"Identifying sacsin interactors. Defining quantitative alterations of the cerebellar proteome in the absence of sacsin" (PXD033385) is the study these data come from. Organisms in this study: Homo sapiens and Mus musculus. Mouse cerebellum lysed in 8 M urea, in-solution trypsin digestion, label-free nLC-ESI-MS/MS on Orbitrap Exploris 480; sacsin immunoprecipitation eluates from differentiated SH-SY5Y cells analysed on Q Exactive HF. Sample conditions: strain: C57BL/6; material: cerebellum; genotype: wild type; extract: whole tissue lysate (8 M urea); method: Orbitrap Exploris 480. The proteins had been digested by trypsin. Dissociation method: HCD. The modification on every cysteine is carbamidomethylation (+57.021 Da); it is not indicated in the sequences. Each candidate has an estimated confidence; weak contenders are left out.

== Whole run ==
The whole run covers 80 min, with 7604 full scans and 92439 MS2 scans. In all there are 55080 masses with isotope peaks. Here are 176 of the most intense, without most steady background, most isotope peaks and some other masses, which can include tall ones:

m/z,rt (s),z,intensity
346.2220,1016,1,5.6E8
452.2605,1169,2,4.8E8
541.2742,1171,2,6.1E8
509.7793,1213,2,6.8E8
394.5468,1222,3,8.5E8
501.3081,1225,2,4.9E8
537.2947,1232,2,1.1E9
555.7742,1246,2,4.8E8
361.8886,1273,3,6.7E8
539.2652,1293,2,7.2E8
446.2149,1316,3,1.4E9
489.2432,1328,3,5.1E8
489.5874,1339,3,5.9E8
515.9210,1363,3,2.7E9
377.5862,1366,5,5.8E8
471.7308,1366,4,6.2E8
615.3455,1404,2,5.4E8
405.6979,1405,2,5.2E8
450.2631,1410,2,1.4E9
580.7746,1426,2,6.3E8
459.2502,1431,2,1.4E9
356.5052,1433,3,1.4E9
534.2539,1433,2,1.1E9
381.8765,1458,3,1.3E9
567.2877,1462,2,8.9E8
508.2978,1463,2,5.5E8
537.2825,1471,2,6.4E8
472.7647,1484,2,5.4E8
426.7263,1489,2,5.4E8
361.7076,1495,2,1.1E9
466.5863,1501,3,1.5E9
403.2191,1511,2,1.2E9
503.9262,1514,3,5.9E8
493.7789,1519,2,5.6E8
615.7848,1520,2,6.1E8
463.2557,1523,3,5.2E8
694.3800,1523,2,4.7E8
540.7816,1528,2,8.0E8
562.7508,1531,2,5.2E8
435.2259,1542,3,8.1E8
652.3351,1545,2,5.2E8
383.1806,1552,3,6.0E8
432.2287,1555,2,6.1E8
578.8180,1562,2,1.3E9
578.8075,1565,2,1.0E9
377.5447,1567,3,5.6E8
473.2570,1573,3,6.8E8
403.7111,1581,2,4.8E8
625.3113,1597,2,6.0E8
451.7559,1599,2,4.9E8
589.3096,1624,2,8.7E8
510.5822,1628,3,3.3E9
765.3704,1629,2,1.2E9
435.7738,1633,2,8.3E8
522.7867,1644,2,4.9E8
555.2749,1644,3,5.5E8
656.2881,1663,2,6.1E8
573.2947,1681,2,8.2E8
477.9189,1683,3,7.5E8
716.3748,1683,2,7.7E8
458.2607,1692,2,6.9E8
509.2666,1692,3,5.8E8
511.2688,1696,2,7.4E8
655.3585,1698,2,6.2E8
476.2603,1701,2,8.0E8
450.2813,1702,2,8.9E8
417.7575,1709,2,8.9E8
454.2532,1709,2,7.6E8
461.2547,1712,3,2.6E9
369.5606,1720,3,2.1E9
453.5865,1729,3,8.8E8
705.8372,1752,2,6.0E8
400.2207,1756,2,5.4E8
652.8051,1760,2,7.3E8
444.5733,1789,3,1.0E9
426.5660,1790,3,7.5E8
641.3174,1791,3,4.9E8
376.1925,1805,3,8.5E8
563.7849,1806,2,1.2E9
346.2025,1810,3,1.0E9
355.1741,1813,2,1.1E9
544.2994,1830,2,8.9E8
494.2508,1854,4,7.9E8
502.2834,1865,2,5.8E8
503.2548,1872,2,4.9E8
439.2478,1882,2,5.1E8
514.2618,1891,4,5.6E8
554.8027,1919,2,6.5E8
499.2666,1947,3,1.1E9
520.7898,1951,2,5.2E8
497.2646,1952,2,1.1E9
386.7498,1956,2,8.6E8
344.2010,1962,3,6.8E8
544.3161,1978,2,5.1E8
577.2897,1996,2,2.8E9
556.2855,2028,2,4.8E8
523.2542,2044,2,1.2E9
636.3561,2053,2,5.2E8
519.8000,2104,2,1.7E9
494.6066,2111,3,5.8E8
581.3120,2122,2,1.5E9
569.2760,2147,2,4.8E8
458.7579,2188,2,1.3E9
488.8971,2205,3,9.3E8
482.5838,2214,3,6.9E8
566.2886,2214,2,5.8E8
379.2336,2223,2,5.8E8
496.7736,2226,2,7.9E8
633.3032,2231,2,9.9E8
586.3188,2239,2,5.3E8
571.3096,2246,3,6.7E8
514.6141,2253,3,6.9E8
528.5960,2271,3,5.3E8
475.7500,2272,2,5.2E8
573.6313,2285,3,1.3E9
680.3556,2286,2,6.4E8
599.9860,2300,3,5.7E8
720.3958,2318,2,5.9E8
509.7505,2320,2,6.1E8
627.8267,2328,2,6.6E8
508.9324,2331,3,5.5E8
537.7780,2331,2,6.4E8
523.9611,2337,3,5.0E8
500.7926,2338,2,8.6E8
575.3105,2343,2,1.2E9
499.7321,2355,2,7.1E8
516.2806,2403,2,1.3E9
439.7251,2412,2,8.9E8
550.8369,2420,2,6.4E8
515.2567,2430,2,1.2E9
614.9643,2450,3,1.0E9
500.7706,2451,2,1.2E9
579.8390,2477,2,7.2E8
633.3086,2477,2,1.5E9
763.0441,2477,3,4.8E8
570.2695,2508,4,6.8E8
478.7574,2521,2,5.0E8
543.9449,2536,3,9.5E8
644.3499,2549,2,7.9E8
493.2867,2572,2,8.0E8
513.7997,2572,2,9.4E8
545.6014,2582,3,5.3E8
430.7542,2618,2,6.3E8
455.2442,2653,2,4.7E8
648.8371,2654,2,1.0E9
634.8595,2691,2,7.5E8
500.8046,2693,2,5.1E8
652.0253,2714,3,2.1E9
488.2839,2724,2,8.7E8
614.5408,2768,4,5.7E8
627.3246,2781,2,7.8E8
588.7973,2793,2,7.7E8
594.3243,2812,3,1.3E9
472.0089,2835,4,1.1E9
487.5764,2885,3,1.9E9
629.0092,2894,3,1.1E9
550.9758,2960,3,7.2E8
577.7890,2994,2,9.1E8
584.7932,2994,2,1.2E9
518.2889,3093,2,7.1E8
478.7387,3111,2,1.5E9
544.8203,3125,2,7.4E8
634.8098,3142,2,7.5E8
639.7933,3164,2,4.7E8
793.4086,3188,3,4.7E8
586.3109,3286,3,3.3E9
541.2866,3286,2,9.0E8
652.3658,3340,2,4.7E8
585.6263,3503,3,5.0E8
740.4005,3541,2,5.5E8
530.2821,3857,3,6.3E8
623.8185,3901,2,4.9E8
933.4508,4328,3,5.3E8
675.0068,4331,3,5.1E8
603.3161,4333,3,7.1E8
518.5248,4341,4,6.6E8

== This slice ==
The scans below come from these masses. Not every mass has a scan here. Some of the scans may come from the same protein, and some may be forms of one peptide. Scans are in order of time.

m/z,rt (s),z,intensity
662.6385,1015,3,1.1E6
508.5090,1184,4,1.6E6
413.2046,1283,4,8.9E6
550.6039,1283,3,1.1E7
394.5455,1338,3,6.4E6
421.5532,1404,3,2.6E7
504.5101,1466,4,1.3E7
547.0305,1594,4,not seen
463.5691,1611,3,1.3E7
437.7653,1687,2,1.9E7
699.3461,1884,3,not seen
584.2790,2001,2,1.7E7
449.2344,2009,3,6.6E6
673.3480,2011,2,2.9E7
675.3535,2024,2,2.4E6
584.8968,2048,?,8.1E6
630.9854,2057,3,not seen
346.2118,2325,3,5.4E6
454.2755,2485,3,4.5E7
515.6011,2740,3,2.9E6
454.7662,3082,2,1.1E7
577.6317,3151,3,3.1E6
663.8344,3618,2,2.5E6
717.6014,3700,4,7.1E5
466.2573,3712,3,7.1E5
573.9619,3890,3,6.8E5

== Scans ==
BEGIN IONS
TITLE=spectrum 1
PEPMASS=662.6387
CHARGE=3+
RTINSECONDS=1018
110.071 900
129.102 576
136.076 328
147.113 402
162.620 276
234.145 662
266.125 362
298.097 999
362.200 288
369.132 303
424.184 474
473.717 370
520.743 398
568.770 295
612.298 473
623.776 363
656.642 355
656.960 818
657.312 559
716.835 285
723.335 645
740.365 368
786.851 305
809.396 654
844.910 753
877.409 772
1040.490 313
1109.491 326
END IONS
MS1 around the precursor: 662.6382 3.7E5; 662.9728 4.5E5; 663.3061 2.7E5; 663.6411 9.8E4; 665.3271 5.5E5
Peptide call: CHAGHLNGVYHQGGTYSK
Confidence: almost certain, 99%
Other candidates: none close
Fragment annotation: 110.071 H immonium; 129.102 y1-H2O; 136.076 Y immonium; 147.113 y1; 234.145 y2; 266.125 internal HQ; 298.097 b2; 369.132 b3; 424.184 b8++; 473.717 b9++; 520.743 y9++; 612.298 y6; 623.776 b11++; 656.642 precursor-H2O+++; 656.960 precursor-NH3+++; 723.335 y7-NH3; 740.365 y7; 786.851 b15-NH3++; 809.396 y15++; 844.910 y16++; 877.409 y8; 1040.490 y9; 1109.491 b10

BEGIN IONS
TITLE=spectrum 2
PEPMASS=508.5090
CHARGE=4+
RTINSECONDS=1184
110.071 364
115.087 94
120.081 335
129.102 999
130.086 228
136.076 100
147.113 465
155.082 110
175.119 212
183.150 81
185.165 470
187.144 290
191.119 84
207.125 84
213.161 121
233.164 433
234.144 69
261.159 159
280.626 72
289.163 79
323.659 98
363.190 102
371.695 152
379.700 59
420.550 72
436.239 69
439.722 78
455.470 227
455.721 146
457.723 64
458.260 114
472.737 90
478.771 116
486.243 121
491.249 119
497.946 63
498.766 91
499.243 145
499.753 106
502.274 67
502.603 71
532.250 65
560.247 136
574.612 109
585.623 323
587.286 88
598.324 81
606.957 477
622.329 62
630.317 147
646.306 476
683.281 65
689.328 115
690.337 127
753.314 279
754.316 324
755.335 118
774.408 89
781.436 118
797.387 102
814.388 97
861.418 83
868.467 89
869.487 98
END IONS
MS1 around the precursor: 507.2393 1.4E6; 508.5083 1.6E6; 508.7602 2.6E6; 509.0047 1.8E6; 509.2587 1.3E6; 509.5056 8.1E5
Peptide call: VLPGMHHPIQM[Oxidation]KPADSEK
Confidence: more likely than not, 70%
Other candidates: VLPGM[Oxidation]HHPIQMKPADSEK - less likely, 20%
The peaks do not settle the modification site.
Fragment annotation (top candidate): 110.071 H immonium; 129.102 y1-H2O; 130.086 y1-NH3; 147.113 y1; 185.165 a2; 213.161 b2; 323.659 y6++; 363.190 y3; 420.550 y11+++; 455.470 y16++++; 455.721 y16++++ isotope; 486.243 internal PIQM[Oxidation]; 560.247 internal PGMHH; 574.612 y15+++; 598.324 y11-CH4SO++; 606.957 y16+++; 630.317 y11++; 646.306 y6; 690.337 y12-NH3++; 774.408 y7; 861.418 y15++

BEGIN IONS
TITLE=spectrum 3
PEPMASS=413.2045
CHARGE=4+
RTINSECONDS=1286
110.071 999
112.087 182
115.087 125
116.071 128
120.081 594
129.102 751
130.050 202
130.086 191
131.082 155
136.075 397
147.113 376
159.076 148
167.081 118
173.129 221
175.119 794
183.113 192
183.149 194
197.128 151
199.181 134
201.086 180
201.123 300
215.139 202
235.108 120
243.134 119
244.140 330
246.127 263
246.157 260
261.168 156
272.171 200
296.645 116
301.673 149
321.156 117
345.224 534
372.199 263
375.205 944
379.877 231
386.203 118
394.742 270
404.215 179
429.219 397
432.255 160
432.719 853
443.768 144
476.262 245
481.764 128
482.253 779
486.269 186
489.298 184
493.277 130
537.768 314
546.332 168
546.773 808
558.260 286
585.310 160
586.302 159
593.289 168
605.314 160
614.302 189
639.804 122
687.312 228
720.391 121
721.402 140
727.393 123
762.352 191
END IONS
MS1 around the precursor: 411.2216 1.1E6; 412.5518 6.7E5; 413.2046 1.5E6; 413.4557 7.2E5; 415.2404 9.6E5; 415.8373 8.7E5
Peptide call: RSQGEEVDFARAER
Confidence: highly likely, 95%
Other candidates: none close
Fragment annotation: 112.087 R-NH3 immonium; 120.081 F immonium; 175.119 y1; 244.140 b2; 301.673 y5++; 372.199 b3; 429.219 b4; 432.719 y7++; 482.253 y8++; 537.768 y9-H2O++; 546.773 y9++; 558.260 b5; 585.310 y5-NH3; 639.804 y11++; 687.312 b6

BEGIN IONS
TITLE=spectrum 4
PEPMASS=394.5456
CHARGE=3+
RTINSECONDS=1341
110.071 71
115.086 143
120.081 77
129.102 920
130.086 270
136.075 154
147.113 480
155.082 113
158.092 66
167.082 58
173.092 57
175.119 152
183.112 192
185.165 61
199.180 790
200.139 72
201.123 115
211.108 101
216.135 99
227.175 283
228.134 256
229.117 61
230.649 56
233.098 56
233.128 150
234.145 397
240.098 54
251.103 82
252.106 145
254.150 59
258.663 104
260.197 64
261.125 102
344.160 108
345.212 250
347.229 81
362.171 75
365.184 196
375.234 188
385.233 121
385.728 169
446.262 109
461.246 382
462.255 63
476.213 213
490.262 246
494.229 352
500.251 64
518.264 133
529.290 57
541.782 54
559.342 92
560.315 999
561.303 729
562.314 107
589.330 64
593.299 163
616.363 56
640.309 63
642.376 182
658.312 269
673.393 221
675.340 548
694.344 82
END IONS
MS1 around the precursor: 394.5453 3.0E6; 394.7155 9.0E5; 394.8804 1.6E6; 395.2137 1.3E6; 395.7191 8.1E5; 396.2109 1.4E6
Peptide call: VKPYTVEMSK
Confidence: almost certain, 99%
Other candidates: none close
Fragment annotation: 129.102 y1-H2O; 130.086 y1-NH3; 136.075 Y immonium; 147.113 y1; 216.135 y2-H2O; 234.145 y2; 344.160 internal PYT-H2O; 362.171 internal PYT; 365.184 y3; 476.213 y4-H2O; 494.229 y4; 518.264 b9++; 541.782 y9++; 589.330 b5; 593.299 y5; 694.344 y6

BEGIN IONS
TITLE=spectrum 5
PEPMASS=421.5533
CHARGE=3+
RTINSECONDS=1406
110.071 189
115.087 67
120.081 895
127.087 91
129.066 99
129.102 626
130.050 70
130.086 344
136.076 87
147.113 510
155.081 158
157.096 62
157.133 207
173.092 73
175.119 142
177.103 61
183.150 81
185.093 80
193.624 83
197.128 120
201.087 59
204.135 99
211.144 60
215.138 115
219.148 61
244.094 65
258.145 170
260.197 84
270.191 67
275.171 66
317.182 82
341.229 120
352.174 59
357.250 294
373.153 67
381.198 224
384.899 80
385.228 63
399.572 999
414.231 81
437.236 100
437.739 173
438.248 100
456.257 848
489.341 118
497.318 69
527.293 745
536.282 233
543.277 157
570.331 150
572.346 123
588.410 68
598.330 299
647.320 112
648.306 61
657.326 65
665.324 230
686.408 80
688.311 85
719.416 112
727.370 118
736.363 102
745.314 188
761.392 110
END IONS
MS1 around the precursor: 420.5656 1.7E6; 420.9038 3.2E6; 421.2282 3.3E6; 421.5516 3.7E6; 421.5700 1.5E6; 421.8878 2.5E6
Peptide call: RLADAAENFQK
Confidence: almost certain, 99%
Other candidates: none close
Fragment annotation: 120.081 F immonium; 127.087 b2-NH3++; 129.102 y1-H2O; 130.086 y1-NH3; 147.113 y1; 173.092 internal AE-CO; 201.087 internal AE; 244.094 internal EN; 258.145 y2-NH3; 270.191 b2; 275.171 y2; 341.229 b3; 438.248 b4-H2O; 456.257 b4; 527.293 b5; 536.282 y4; 570.331 a6; 598.330 b6; 647.320 y5-H2O; 665.324 y5; 727.370 b7; 736.363 y6

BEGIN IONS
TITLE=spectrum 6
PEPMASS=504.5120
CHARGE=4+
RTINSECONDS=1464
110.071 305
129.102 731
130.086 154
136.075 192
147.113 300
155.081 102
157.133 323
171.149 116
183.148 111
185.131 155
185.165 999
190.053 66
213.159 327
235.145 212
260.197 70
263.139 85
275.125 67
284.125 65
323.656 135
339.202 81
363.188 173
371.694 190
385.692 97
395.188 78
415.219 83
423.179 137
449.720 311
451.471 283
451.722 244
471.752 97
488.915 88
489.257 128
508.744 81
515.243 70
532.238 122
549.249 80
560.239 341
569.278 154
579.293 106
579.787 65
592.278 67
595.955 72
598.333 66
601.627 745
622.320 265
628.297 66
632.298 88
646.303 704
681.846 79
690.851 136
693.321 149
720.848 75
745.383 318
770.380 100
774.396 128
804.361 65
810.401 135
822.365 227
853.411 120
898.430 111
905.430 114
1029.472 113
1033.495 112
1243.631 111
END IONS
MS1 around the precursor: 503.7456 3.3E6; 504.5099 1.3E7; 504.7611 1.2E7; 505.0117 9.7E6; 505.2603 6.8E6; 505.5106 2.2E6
Peptide call: VLPGMHHPIQMKPADSEK
Confidence: almost certain, 99%
Other candidates: none close
Fragment annotation: 110.071 H immonium; 129.102 y1-H2O; 130.086 y1-NH3; 147.113 y1; 155.081 internal PG; 185.165 a2; 213.159 b2; 275.125 y5++; 284.125 internal PAD; 323.656 y6++; 339.202 internal PIQ; 363.188 y3; 415.219 y11+++; 423.179 internal PGMH; 451.471 y16++++; 451.722 y16++++ isotope; 508.744 y9-NH3++; 549.249 y5; 560.239 internal PGMHH; 569.278 y15+++; 598.333 internal PIQMK; 601.627 y16+++; 622.320 y11++; 628.297 y6-H2O; 646.303 y6; 681.846 y12-H2O++; 690.851 y12++; 774.396 y7; 853.411 y15++; 905.430 y8; 1033.495 y9; 1243.631 y11

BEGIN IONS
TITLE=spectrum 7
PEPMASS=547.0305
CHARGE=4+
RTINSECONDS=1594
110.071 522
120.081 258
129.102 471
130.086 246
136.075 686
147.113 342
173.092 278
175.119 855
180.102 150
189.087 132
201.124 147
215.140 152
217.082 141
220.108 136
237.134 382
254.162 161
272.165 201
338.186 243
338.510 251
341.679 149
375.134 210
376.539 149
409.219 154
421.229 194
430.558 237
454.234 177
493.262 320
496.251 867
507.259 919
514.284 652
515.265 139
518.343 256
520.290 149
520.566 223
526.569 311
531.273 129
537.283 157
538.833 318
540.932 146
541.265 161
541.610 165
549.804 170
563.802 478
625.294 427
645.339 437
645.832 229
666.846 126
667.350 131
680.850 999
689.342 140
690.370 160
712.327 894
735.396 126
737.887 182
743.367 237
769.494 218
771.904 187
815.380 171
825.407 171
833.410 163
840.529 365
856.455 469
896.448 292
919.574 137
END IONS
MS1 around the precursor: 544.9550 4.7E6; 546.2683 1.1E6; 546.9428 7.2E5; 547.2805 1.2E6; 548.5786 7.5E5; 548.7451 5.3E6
Peptide call: KRHEMPPHIYAISESAYR
Confidence: almost certain, 99%
Other candidates: none close
Fragment annotation: 110.071 H immonium; 136.075 Y immonium; 175.119 y1; 189.087 internal SE-CO; 201.124 internal IS; 217.082 internal SE; 338.186 y2; 338.510 b8+++; 341.679 b5++; 409.219 y3; 430.558 b10+++; 454.234 b11+++; 496.251 y4; 507.259 b8++; 563.802 b9++; 625.294 y5; 645.339 b10++; 680.850 b11++; 712.327 y6; 771.904 b13-H2O++; 825.407 y7; 896.448 y8

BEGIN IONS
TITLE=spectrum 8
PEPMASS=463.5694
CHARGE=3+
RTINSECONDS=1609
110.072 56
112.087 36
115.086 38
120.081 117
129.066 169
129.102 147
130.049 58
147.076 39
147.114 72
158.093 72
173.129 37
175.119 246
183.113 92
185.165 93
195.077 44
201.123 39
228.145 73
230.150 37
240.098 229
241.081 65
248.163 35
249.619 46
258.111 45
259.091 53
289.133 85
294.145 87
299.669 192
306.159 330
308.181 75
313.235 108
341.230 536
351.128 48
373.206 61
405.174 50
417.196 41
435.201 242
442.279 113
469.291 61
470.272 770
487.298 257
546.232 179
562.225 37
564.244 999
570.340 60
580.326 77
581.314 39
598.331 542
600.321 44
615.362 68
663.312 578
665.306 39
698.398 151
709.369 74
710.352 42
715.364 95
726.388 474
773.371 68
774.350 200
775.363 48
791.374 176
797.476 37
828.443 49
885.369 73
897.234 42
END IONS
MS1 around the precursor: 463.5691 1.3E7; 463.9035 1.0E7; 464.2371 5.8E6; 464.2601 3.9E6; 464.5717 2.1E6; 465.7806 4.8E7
Peptide call: RALEQQVEEMR
Confidence: almost certain, 99%
Other candidates: none close
Fragment annotation: 112.087 R-NH3 immonium; 158.093 y1-NH3; 175.119 y1; 228.145 b2; 240.098 internal EQ-H2O; 241.081 internal EE-H2O; 258.111 internal EQ; 259.091 internal EE; 289.133 y2-NH3; 299.669 b5++; 306.159 y2; 313.235 a3; 341.230 b3; 435.201 y3; 442.279 a4; 470.272 b4; 546.232 y4-H2O; 564.244 y4; 598.331 b5; 663.312 y5; 698.398 a6; 709.369 b6-NH3; 726.388 b6; 774.350 y6-NH3; 791.374 y6

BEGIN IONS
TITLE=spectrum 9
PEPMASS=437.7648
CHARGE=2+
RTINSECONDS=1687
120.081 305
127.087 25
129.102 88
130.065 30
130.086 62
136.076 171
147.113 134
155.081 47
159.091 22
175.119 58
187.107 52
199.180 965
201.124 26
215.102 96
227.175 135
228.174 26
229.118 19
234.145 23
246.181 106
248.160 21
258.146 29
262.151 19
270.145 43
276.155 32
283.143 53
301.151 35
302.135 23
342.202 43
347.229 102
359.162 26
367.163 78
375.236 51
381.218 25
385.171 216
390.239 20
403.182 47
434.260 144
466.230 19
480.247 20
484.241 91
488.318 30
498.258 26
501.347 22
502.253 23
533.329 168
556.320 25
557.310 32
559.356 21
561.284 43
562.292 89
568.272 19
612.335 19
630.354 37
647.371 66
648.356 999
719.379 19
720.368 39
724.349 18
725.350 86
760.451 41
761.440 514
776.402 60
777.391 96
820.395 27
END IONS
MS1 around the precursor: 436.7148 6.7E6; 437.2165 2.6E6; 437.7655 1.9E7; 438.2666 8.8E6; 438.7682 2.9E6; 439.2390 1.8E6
Peptide call: IIDVSTVK
Confidence: almost certain, 99%
Other candidates: none close
Fragment annotation: 129.102 y1-H2O; 130.086 y1-NH3; 147.113 y1; 187.107 internal VS; 199.180 a2; 201.124 internal TV; 215.102 internal DV; 227.175 b2; 229.118 internal ID; 246.181 y2; 302.135 internal DVS; 342.202 b3; 347.229 y3; 403.182 internal DVST; 434.260 y4; 533.329 y5; 648.356 y6; 761.440 y7

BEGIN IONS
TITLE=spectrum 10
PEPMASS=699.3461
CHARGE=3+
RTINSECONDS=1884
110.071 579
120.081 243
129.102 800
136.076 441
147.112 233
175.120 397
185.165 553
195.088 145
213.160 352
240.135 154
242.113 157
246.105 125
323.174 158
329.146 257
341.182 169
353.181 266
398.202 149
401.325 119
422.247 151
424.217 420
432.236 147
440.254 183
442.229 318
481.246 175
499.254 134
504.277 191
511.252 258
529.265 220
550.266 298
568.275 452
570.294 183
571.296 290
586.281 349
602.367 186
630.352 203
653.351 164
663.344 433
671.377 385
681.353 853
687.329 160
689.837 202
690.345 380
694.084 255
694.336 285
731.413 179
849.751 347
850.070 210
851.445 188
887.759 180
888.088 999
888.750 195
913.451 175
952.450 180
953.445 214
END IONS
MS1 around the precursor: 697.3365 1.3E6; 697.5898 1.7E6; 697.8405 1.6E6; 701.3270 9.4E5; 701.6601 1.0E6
Peptide call: unassigned

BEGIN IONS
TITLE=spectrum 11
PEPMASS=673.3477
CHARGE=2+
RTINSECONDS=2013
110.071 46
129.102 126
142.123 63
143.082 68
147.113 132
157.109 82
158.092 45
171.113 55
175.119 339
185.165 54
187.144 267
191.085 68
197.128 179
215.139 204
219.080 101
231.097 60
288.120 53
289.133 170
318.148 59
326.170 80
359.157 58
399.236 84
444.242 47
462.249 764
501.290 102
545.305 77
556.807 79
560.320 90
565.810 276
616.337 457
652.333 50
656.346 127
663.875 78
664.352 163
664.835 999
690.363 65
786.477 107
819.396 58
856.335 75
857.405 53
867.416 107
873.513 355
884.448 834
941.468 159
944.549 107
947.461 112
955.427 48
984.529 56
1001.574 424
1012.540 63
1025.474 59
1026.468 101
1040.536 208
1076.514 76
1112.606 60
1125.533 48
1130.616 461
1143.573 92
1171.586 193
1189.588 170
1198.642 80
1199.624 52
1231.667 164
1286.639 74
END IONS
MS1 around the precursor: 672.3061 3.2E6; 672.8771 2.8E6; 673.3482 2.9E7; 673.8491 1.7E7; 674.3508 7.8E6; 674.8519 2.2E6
Peptide call: RLEQEIDGVMR
Confidence: almost certain, 99%
Other candidates: none close
Fragment annotation: 157.109 y1-H2O; 158.092 y1-NH3; 175.119 y1; 289.133 y2-NH3; 399.236 b3; 462.249 y4; 664.835 precursor-NH3++; 690.363 y6; 819.396 y7; 867.416 b7-NH3; 884.448 b7; 941.468 b8; 947.461 y8; 1012.540 a9; 1040.536 b9; 1171.586 b10; 1189.588 y10

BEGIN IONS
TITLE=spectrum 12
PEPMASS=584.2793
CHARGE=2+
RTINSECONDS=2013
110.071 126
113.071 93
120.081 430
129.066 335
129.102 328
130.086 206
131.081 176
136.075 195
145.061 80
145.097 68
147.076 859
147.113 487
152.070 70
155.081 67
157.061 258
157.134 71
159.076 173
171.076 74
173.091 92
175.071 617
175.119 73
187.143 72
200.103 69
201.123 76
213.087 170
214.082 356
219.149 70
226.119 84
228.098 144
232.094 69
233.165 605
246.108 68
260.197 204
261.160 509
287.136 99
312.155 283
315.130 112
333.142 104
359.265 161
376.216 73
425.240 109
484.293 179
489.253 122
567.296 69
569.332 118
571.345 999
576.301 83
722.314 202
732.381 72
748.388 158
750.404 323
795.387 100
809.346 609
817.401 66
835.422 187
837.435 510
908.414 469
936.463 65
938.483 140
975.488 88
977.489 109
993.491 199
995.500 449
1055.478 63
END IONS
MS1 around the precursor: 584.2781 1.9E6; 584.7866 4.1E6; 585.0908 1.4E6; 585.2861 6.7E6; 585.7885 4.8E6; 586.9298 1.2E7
Peptide call: ATAESFEDGLK
Confidence: highly likely, 90%
Other candidates: none close
Fragment annotation: 120.081 F immonium; 129.102 y1-H2O; 130.086 y1-NH3; 145.097 a2; 147.113 y1; 155.081 b2-H2O; 173.091 b2; 226.119 b3-H2O; 260.197 y2; 795.387 y7

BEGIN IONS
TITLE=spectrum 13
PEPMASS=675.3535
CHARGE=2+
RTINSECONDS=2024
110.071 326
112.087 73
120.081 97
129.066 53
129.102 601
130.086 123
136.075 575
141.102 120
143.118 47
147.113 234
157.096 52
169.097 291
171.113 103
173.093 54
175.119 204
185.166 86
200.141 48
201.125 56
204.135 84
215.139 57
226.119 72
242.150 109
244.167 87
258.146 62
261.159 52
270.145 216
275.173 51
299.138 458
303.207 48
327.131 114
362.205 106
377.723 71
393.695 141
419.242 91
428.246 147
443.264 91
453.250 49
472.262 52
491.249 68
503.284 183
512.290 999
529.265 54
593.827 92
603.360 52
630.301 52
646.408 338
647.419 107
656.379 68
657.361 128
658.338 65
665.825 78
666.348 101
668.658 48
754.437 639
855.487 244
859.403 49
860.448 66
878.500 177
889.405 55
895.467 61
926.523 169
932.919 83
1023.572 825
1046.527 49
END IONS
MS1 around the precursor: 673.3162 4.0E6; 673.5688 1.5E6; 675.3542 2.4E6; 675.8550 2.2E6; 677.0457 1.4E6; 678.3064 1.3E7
Peptide call: YYPATPWRAPK
Confidence: almost certain, 99%
Other candidates: none close
Fragment annotation: 112.087 R-NH3 immonium; 129.102 y1-H2O; 130.086 y1-NH3; 136.075 Y immonium; 141.102 internal PA-CO; 147.113 y1; 169.097 internal PA; 173.093 internal AT; 244.167 y2; 270.145 internal PAT; 299.138 a2; 327.131 b2; 377.723 y6++; 419.242 y7-H2O++; 428.246 y7++; 503.284 y9-H2O++; 512.290 y9++; 593.827 y10++; 666.348 precursor-H2O++; 754.437 y6; 855.487 y7; 926.523 y8; 1023.572 y9

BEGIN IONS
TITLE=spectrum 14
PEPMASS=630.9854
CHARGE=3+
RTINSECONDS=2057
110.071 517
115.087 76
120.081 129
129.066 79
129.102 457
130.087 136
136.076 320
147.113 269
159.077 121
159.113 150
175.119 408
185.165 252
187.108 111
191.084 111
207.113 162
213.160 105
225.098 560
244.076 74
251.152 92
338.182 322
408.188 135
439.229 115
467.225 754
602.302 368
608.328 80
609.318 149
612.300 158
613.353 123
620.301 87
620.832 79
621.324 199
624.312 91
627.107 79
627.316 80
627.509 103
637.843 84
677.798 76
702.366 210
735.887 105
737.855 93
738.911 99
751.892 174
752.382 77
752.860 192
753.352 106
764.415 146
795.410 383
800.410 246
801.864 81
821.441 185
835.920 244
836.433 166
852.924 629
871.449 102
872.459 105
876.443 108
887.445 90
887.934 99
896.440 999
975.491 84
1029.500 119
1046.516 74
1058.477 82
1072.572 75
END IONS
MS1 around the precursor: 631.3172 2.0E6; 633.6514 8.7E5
Peptide call: VSDSVEQLRAAGNQNFR
Confidence: highly likely, 90%
Other candidates: none close
Fragment annotation: 120.081 F immonium; 159.113 a2; 175.119 y1; 187.108 b2; 637.843 y11++; 702.366 y12++; 751.892 y13++; 795.410 y14++; 852.924 y15++; 887.934 y16-NH3++; 896.440 y16++

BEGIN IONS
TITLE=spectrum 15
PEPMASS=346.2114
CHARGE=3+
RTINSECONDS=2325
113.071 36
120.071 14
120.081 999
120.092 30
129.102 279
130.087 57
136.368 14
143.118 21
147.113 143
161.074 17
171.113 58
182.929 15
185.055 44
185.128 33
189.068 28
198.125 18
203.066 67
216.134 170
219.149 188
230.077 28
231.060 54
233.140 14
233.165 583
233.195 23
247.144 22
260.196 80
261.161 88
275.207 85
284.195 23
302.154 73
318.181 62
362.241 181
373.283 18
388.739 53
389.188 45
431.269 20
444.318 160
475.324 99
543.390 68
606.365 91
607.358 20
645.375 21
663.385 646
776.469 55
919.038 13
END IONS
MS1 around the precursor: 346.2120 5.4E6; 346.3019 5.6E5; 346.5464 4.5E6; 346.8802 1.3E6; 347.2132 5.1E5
Peptide call: LFIGMISKK
Confidence: almost certain, 99%
Other candidates: none close
Fragment annotation: 120.081 F immonium; 129.102 y1-H2O; 130.087 y1-NH3; 143.118 internal IG-CO; 147.113 y1; 161.074 internal GM-CO; 171.113 internal IG; 189.068 internal GM; 198.125 internal SK-H2O; 216.134 internal SK; 233.165 a2; 261.161 b2; 275.207 y2; 302.154 internal IGM; 318.181 internal FIG; 362.241 y3; 388.739 y7++; 389.188 internal GMIS; 431.269 b4; 475.324 y4; 606.365 y5; 645.375 y6-H2O; 663.385 y6; 776.469 y7

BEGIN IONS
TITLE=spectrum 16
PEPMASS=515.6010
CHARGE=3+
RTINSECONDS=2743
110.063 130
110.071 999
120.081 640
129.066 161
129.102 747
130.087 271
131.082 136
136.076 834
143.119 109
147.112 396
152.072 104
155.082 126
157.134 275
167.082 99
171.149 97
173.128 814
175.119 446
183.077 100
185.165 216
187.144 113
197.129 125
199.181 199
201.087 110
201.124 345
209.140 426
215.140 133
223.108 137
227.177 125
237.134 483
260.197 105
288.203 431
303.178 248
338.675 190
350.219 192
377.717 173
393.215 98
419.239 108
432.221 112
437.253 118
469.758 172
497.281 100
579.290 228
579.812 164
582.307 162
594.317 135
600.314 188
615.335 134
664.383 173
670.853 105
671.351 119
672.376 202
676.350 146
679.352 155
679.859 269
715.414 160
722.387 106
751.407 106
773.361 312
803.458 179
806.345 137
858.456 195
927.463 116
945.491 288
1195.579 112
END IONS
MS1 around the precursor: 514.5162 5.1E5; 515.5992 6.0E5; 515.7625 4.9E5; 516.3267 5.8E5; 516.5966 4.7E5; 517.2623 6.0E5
Peptide call: HVISYSLS[Dehydrated]PFEQR
Confidence: more likely than not, 75%
Other candidates: HVISYS[Dehydrated]LSPFEQR - less likely, 10%
The peaks do not settle the modification site.
Fragment annotation (top candidate): 110.071 H immonium; 120.081 F immonium; 136.076 Y immonium; 167.082 internal S[Dehydrated]P; 173.128 internal IS-CO; 175.119 y1; 201.124 internal IS; 209.140 a2; 237.134 b2; 303.178 y2; 338.675 y5++; 350.219 b3; 419.239 b4-H2O; 432.221 y3; 437.253 b4; 579.290 y4; 582.307 b5-H2O; 600.314 b5; 676.350 y5; 858.456 y7; 927.463 y8-H2O; 945.491 y8; 1195.579 y10

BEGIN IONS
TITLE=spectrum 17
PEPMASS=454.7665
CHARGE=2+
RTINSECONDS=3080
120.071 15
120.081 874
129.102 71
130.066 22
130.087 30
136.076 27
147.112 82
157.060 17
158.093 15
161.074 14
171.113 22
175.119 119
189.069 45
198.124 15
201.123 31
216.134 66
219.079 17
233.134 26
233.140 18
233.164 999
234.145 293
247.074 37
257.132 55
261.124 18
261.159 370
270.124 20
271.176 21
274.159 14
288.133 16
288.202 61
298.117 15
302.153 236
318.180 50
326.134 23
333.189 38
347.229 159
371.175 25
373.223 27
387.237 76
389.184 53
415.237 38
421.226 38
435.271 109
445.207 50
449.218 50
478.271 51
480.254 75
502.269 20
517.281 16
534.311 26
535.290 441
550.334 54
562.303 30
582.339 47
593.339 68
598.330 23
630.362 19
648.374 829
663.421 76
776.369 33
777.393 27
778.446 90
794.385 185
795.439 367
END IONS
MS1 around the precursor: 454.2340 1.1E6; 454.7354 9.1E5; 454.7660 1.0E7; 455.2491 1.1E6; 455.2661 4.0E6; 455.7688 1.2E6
Compared with scan 15, this peptide measures about 128.09 Da lighter. Shared peaks include that scan's b2 and y1. Shifted by that mass: scan 15's y3 to 234.145 (y2 here), y4 to 347.229 (y3 here), y5 to 478.271 (y4 here), y6 to 535.290 (y5 here), y7 to 648.374 (y6 here).
Peptide call: LFIGMISK
Confidence: almost certain, 99%
Other candidates: none close
Fragment annotation: 120.081 F immonium; 129.102 y1-H2O; 130.087 y1-NH3; 147.112 y1; 161.074 internal GM-CO; 171.113 internal IG; 189.069 internal GM; 201.123 internal IS; 216.134 y2-H2O; 233.164 a2; 234.145 y2; 261.159 b2; 302.153 internal IGM; 318.180 internal FIG; 347.229 y3; 389.184 internal GMIS; 415.237 internal IGMI; 449.218 internal FIGM; 478.271 y4; 517.281 y5-H2O; 534.311 a5; 535.290 y5; 562.303 b5; 630.362 y6-H2O; 648.374 y6; 795.439 y7

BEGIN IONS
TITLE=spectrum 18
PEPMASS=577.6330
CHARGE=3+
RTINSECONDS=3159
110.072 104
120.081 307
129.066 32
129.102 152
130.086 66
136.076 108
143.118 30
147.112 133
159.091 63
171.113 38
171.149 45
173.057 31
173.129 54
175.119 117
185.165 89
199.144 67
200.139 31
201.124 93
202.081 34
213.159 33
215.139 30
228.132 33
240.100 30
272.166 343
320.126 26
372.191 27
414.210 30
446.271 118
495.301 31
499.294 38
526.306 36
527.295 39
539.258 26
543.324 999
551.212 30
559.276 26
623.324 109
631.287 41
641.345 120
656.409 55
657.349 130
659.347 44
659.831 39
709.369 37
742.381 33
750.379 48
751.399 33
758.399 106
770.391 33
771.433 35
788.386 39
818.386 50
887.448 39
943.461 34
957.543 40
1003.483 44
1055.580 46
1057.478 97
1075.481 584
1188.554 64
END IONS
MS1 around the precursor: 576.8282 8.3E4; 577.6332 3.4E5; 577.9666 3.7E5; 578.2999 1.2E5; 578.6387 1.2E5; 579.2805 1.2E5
Peptide call: EQRLNFGDDIPSALR
Confidence: almost certain, 99%
Other candidates: none close
Fragment annotation: 120.081 F immonium; 173.057 internal GD; 175.119 y1; 240.100 b2-H2O; 272.166 y5++; 320.126 internal FGD; 414.210 b3; 446.271 y4; 526.306 y5-NH3; 527.295 b4; 543.324 y5; 623.324 b5-H2O; 641.345 b5; 656.409 y6; 659.347 y12++; 770.391 b6-H2O; 771.433 y7; 1057.478 b9-H2O; 1075.481 b9; 1188.554 b10

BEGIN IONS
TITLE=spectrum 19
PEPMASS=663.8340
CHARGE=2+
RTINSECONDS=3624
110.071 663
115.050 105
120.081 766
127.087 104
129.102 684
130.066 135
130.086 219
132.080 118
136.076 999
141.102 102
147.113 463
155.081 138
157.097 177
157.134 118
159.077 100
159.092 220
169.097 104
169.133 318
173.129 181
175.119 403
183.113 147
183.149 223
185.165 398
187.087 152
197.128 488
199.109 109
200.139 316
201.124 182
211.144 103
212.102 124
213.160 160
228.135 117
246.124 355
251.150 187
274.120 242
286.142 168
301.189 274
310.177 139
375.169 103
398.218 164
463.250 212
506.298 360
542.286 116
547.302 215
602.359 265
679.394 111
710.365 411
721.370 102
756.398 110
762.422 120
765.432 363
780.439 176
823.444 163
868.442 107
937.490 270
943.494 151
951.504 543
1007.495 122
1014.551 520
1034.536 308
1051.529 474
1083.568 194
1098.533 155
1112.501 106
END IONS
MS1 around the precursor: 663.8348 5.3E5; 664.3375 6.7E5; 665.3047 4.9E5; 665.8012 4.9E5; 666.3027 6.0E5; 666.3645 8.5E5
Peptide call: NLM[Oxidation]WYGVLGTR with an M+1 precursor
Confidence: highly likely, 90%
Other candidates: none close
Fragment annotation: 136.076 Y immonium; 159.092 W immonium; 175.119 y1; 200.139 a2; 228.135 b2; 375.169 b3; 602.359 y6; 765.432 y7; 951.504 y8; 1034.536 y9-CH4SO; 1098.533 y9

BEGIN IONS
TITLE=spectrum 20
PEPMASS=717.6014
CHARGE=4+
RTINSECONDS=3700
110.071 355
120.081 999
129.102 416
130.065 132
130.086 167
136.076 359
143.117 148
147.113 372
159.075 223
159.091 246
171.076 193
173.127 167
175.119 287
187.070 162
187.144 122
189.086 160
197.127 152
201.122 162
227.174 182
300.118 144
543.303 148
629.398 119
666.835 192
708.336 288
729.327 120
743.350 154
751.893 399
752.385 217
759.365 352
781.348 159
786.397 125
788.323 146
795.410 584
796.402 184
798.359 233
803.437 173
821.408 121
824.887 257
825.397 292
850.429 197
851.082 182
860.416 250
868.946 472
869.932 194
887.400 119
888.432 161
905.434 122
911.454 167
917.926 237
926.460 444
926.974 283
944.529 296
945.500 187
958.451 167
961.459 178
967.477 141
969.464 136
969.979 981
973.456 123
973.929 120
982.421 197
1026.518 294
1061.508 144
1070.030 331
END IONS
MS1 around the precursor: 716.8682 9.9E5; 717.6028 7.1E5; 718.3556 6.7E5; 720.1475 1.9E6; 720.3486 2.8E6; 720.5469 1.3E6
Peptide call: TSEPSNLSISDFSGIQDELHHLRER
Confidence: highly likely, 90%
Other candidates: none close
Fragment annotation: 110.071 H immonium; 120.081 F immonium; 171.076 b2-H2O; 173.127 internal LS-CO; 175.119 y1; 189.086 b2; 201.122 internal LS; 300.118 b3-H2O; 666.835 y10++; 751.893 y12++; 786.397 y13-H2O++; 795.410 y13++; 798.359 b8-H2O; 868.946 y14++; 911.454 b9-H2O; 926.460 y15++; 961.459 y16-NH3++; 969.979 y16++; 1026.518 y17++; 1061.508 y18-NH3++; 1070.030 y18++

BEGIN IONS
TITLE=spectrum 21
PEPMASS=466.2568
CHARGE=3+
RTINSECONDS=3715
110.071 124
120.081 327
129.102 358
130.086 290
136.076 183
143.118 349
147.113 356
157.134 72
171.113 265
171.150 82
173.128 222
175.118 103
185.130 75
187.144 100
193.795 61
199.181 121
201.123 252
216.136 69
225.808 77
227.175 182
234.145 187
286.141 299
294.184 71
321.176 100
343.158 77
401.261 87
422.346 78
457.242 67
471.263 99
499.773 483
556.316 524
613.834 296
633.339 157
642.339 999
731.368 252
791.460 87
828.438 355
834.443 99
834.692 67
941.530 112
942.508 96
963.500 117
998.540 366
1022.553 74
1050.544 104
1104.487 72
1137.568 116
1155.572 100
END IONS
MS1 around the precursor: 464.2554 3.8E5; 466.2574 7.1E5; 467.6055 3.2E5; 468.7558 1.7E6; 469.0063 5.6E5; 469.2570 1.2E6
Peptide call: LGDLGLGRFFSSK
Confidence: almost certain, 99%
Other candidates: none close
Fragment annotation: 120.081 F immonium; 129.102 y1-H2O; 130.086 y1-NH3; 143.118 a2; 147.113 y1; 171.113 b2; 216.136 y2-H2O; 234.145 y2; 286.141 b3; 321.176 y3; 343.158 internal GDLG; 471.263 y8++; 499.773 y9++; 556.316 y10++; 613.834 y11++; 633.339 y12-H2O++; 642.339 y12++; 828.438 y7; 941.530 y8; 998.540 y9

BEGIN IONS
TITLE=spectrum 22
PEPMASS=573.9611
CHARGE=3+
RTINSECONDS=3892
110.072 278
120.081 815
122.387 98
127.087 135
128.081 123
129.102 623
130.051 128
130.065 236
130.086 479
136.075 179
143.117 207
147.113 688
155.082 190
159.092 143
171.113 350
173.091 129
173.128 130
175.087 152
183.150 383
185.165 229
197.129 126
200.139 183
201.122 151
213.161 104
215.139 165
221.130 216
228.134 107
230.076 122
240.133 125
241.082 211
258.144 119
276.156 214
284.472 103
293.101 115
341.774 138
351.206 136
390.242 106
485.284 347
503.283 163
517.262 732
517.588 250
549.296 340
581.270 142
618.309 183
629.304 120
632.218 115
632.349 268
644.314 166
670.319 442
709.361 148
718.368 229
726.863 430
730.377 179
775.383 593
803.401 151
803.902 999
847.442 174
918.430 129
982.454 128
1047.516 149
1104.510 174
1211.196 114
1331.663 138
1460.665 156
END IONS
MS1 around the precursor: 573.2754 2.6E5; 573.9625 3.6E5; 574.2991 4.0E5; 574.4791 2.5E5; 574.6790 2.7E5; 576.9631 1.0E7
Peptide call: LGPLTRDFW[Oxidation]DNLEK
Confidence: more likely than not, 65%
Other candidates: none close
Fragment annotation: 120.081 F immonium; 129.102 y1-H2O; 130.086 y1-NH3; 143.117 a2; 147.113 y1; 159.092 W immonium; 171.113 b2; 258.144 y2-H2O; 276.156 y2; 503.283 y4; 517.262 y12+++; 618.309 y5; 670.319 y10++; 726.863 y11++; 775.383 y12++; 803.902 y13++

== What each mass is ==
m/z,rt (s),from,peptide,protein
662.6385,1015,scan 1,CHAGHLNGVYHQGGTYSK,Fgg
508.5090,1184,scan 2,VLPGMHHPIQM[Oxidation]KPADSEK (site uncertain),Celf1
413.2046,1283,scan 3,RSQGEEVDFARAER,Ddah1
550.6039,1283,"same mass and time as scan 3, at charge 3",RSQGEEVDFARAER,Ddah1
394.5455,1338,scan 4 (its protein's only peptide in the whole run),VKPYTVEMSK,Commd8 (rests on one peptide)
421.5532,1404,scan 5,RLADAAENFQK,Cacna2d2
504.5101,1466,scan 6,VLPGMHHPIQMKPADSEK,Celf1
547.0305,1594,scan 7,KRHEMPPHIYAISESAYR,Myh10
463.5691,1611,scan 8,RALEQQVEEMR,Myh10
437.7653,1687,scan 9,IIDVSTVK,Rexo2
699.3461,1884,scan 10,unknown,-
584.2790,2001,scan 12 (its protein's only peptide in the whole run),ATAESFEDGLK,Ncor1 (rests on one peptide)
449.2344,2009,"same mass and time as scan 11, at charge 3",RLEQEIDGVMR,Cacna2d2
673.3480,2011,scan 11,RLEQEIDGVMR,Cacna2d2
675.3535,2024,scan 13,YYPATPWRAPK,Cacna2d2
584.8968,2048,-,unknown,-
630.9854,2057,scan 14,VSDSVEQLRAAGNQNFR,Tomm34
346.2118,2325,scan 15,LFIGMISKK,Celf1
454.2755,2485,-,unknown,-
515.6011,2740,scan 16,HVISYSLS[Dehydrated]PFEQR (site uncertain),Uqcrq
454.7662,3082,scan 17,LFIGMISK,Celf1
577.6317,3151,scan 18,EQRLNFGDDIPSALR,Stub1
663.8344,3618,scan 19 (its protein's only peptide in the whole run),NLM[Oxidation]WYGVLGTR with an M+1 precursor,Dgkh (rests on one peptide)
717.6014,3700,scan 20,TSEPSNLSISDFSGIQDELHHLRER,Ccdc136
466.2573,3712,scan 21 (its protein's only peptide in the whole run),LGDLGLGRFFSSK,Nek7 (rests on one peptide)
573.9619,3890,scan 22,LGPLTRDFW[Oxidation]DNLEK (uncertain),"Apoa1, if the peptide is right"

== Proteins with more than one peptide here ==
- Scans 2, 6, 15 and 17: 3 peptides of CUGBP Elav-like family member 1 (Celf1, P28659). These scans cover residues 84-101 and 110-118 of its 486 residues.
- Scans 5, 11 and 13: 3 peptides of Voltage-dependent calcium channel subunit alpha-2/delta-2 (Cacna2d2, Q6PHS9). These scans cover residues 79-89, 139-149 and 262-272 of its 1154 residues.
- Scans 7 and 8: 2 peptides of Myosin-10 (Myh10, Q61879). These scans cover residues 146-163 and 1535-1545 of its 1976 residues.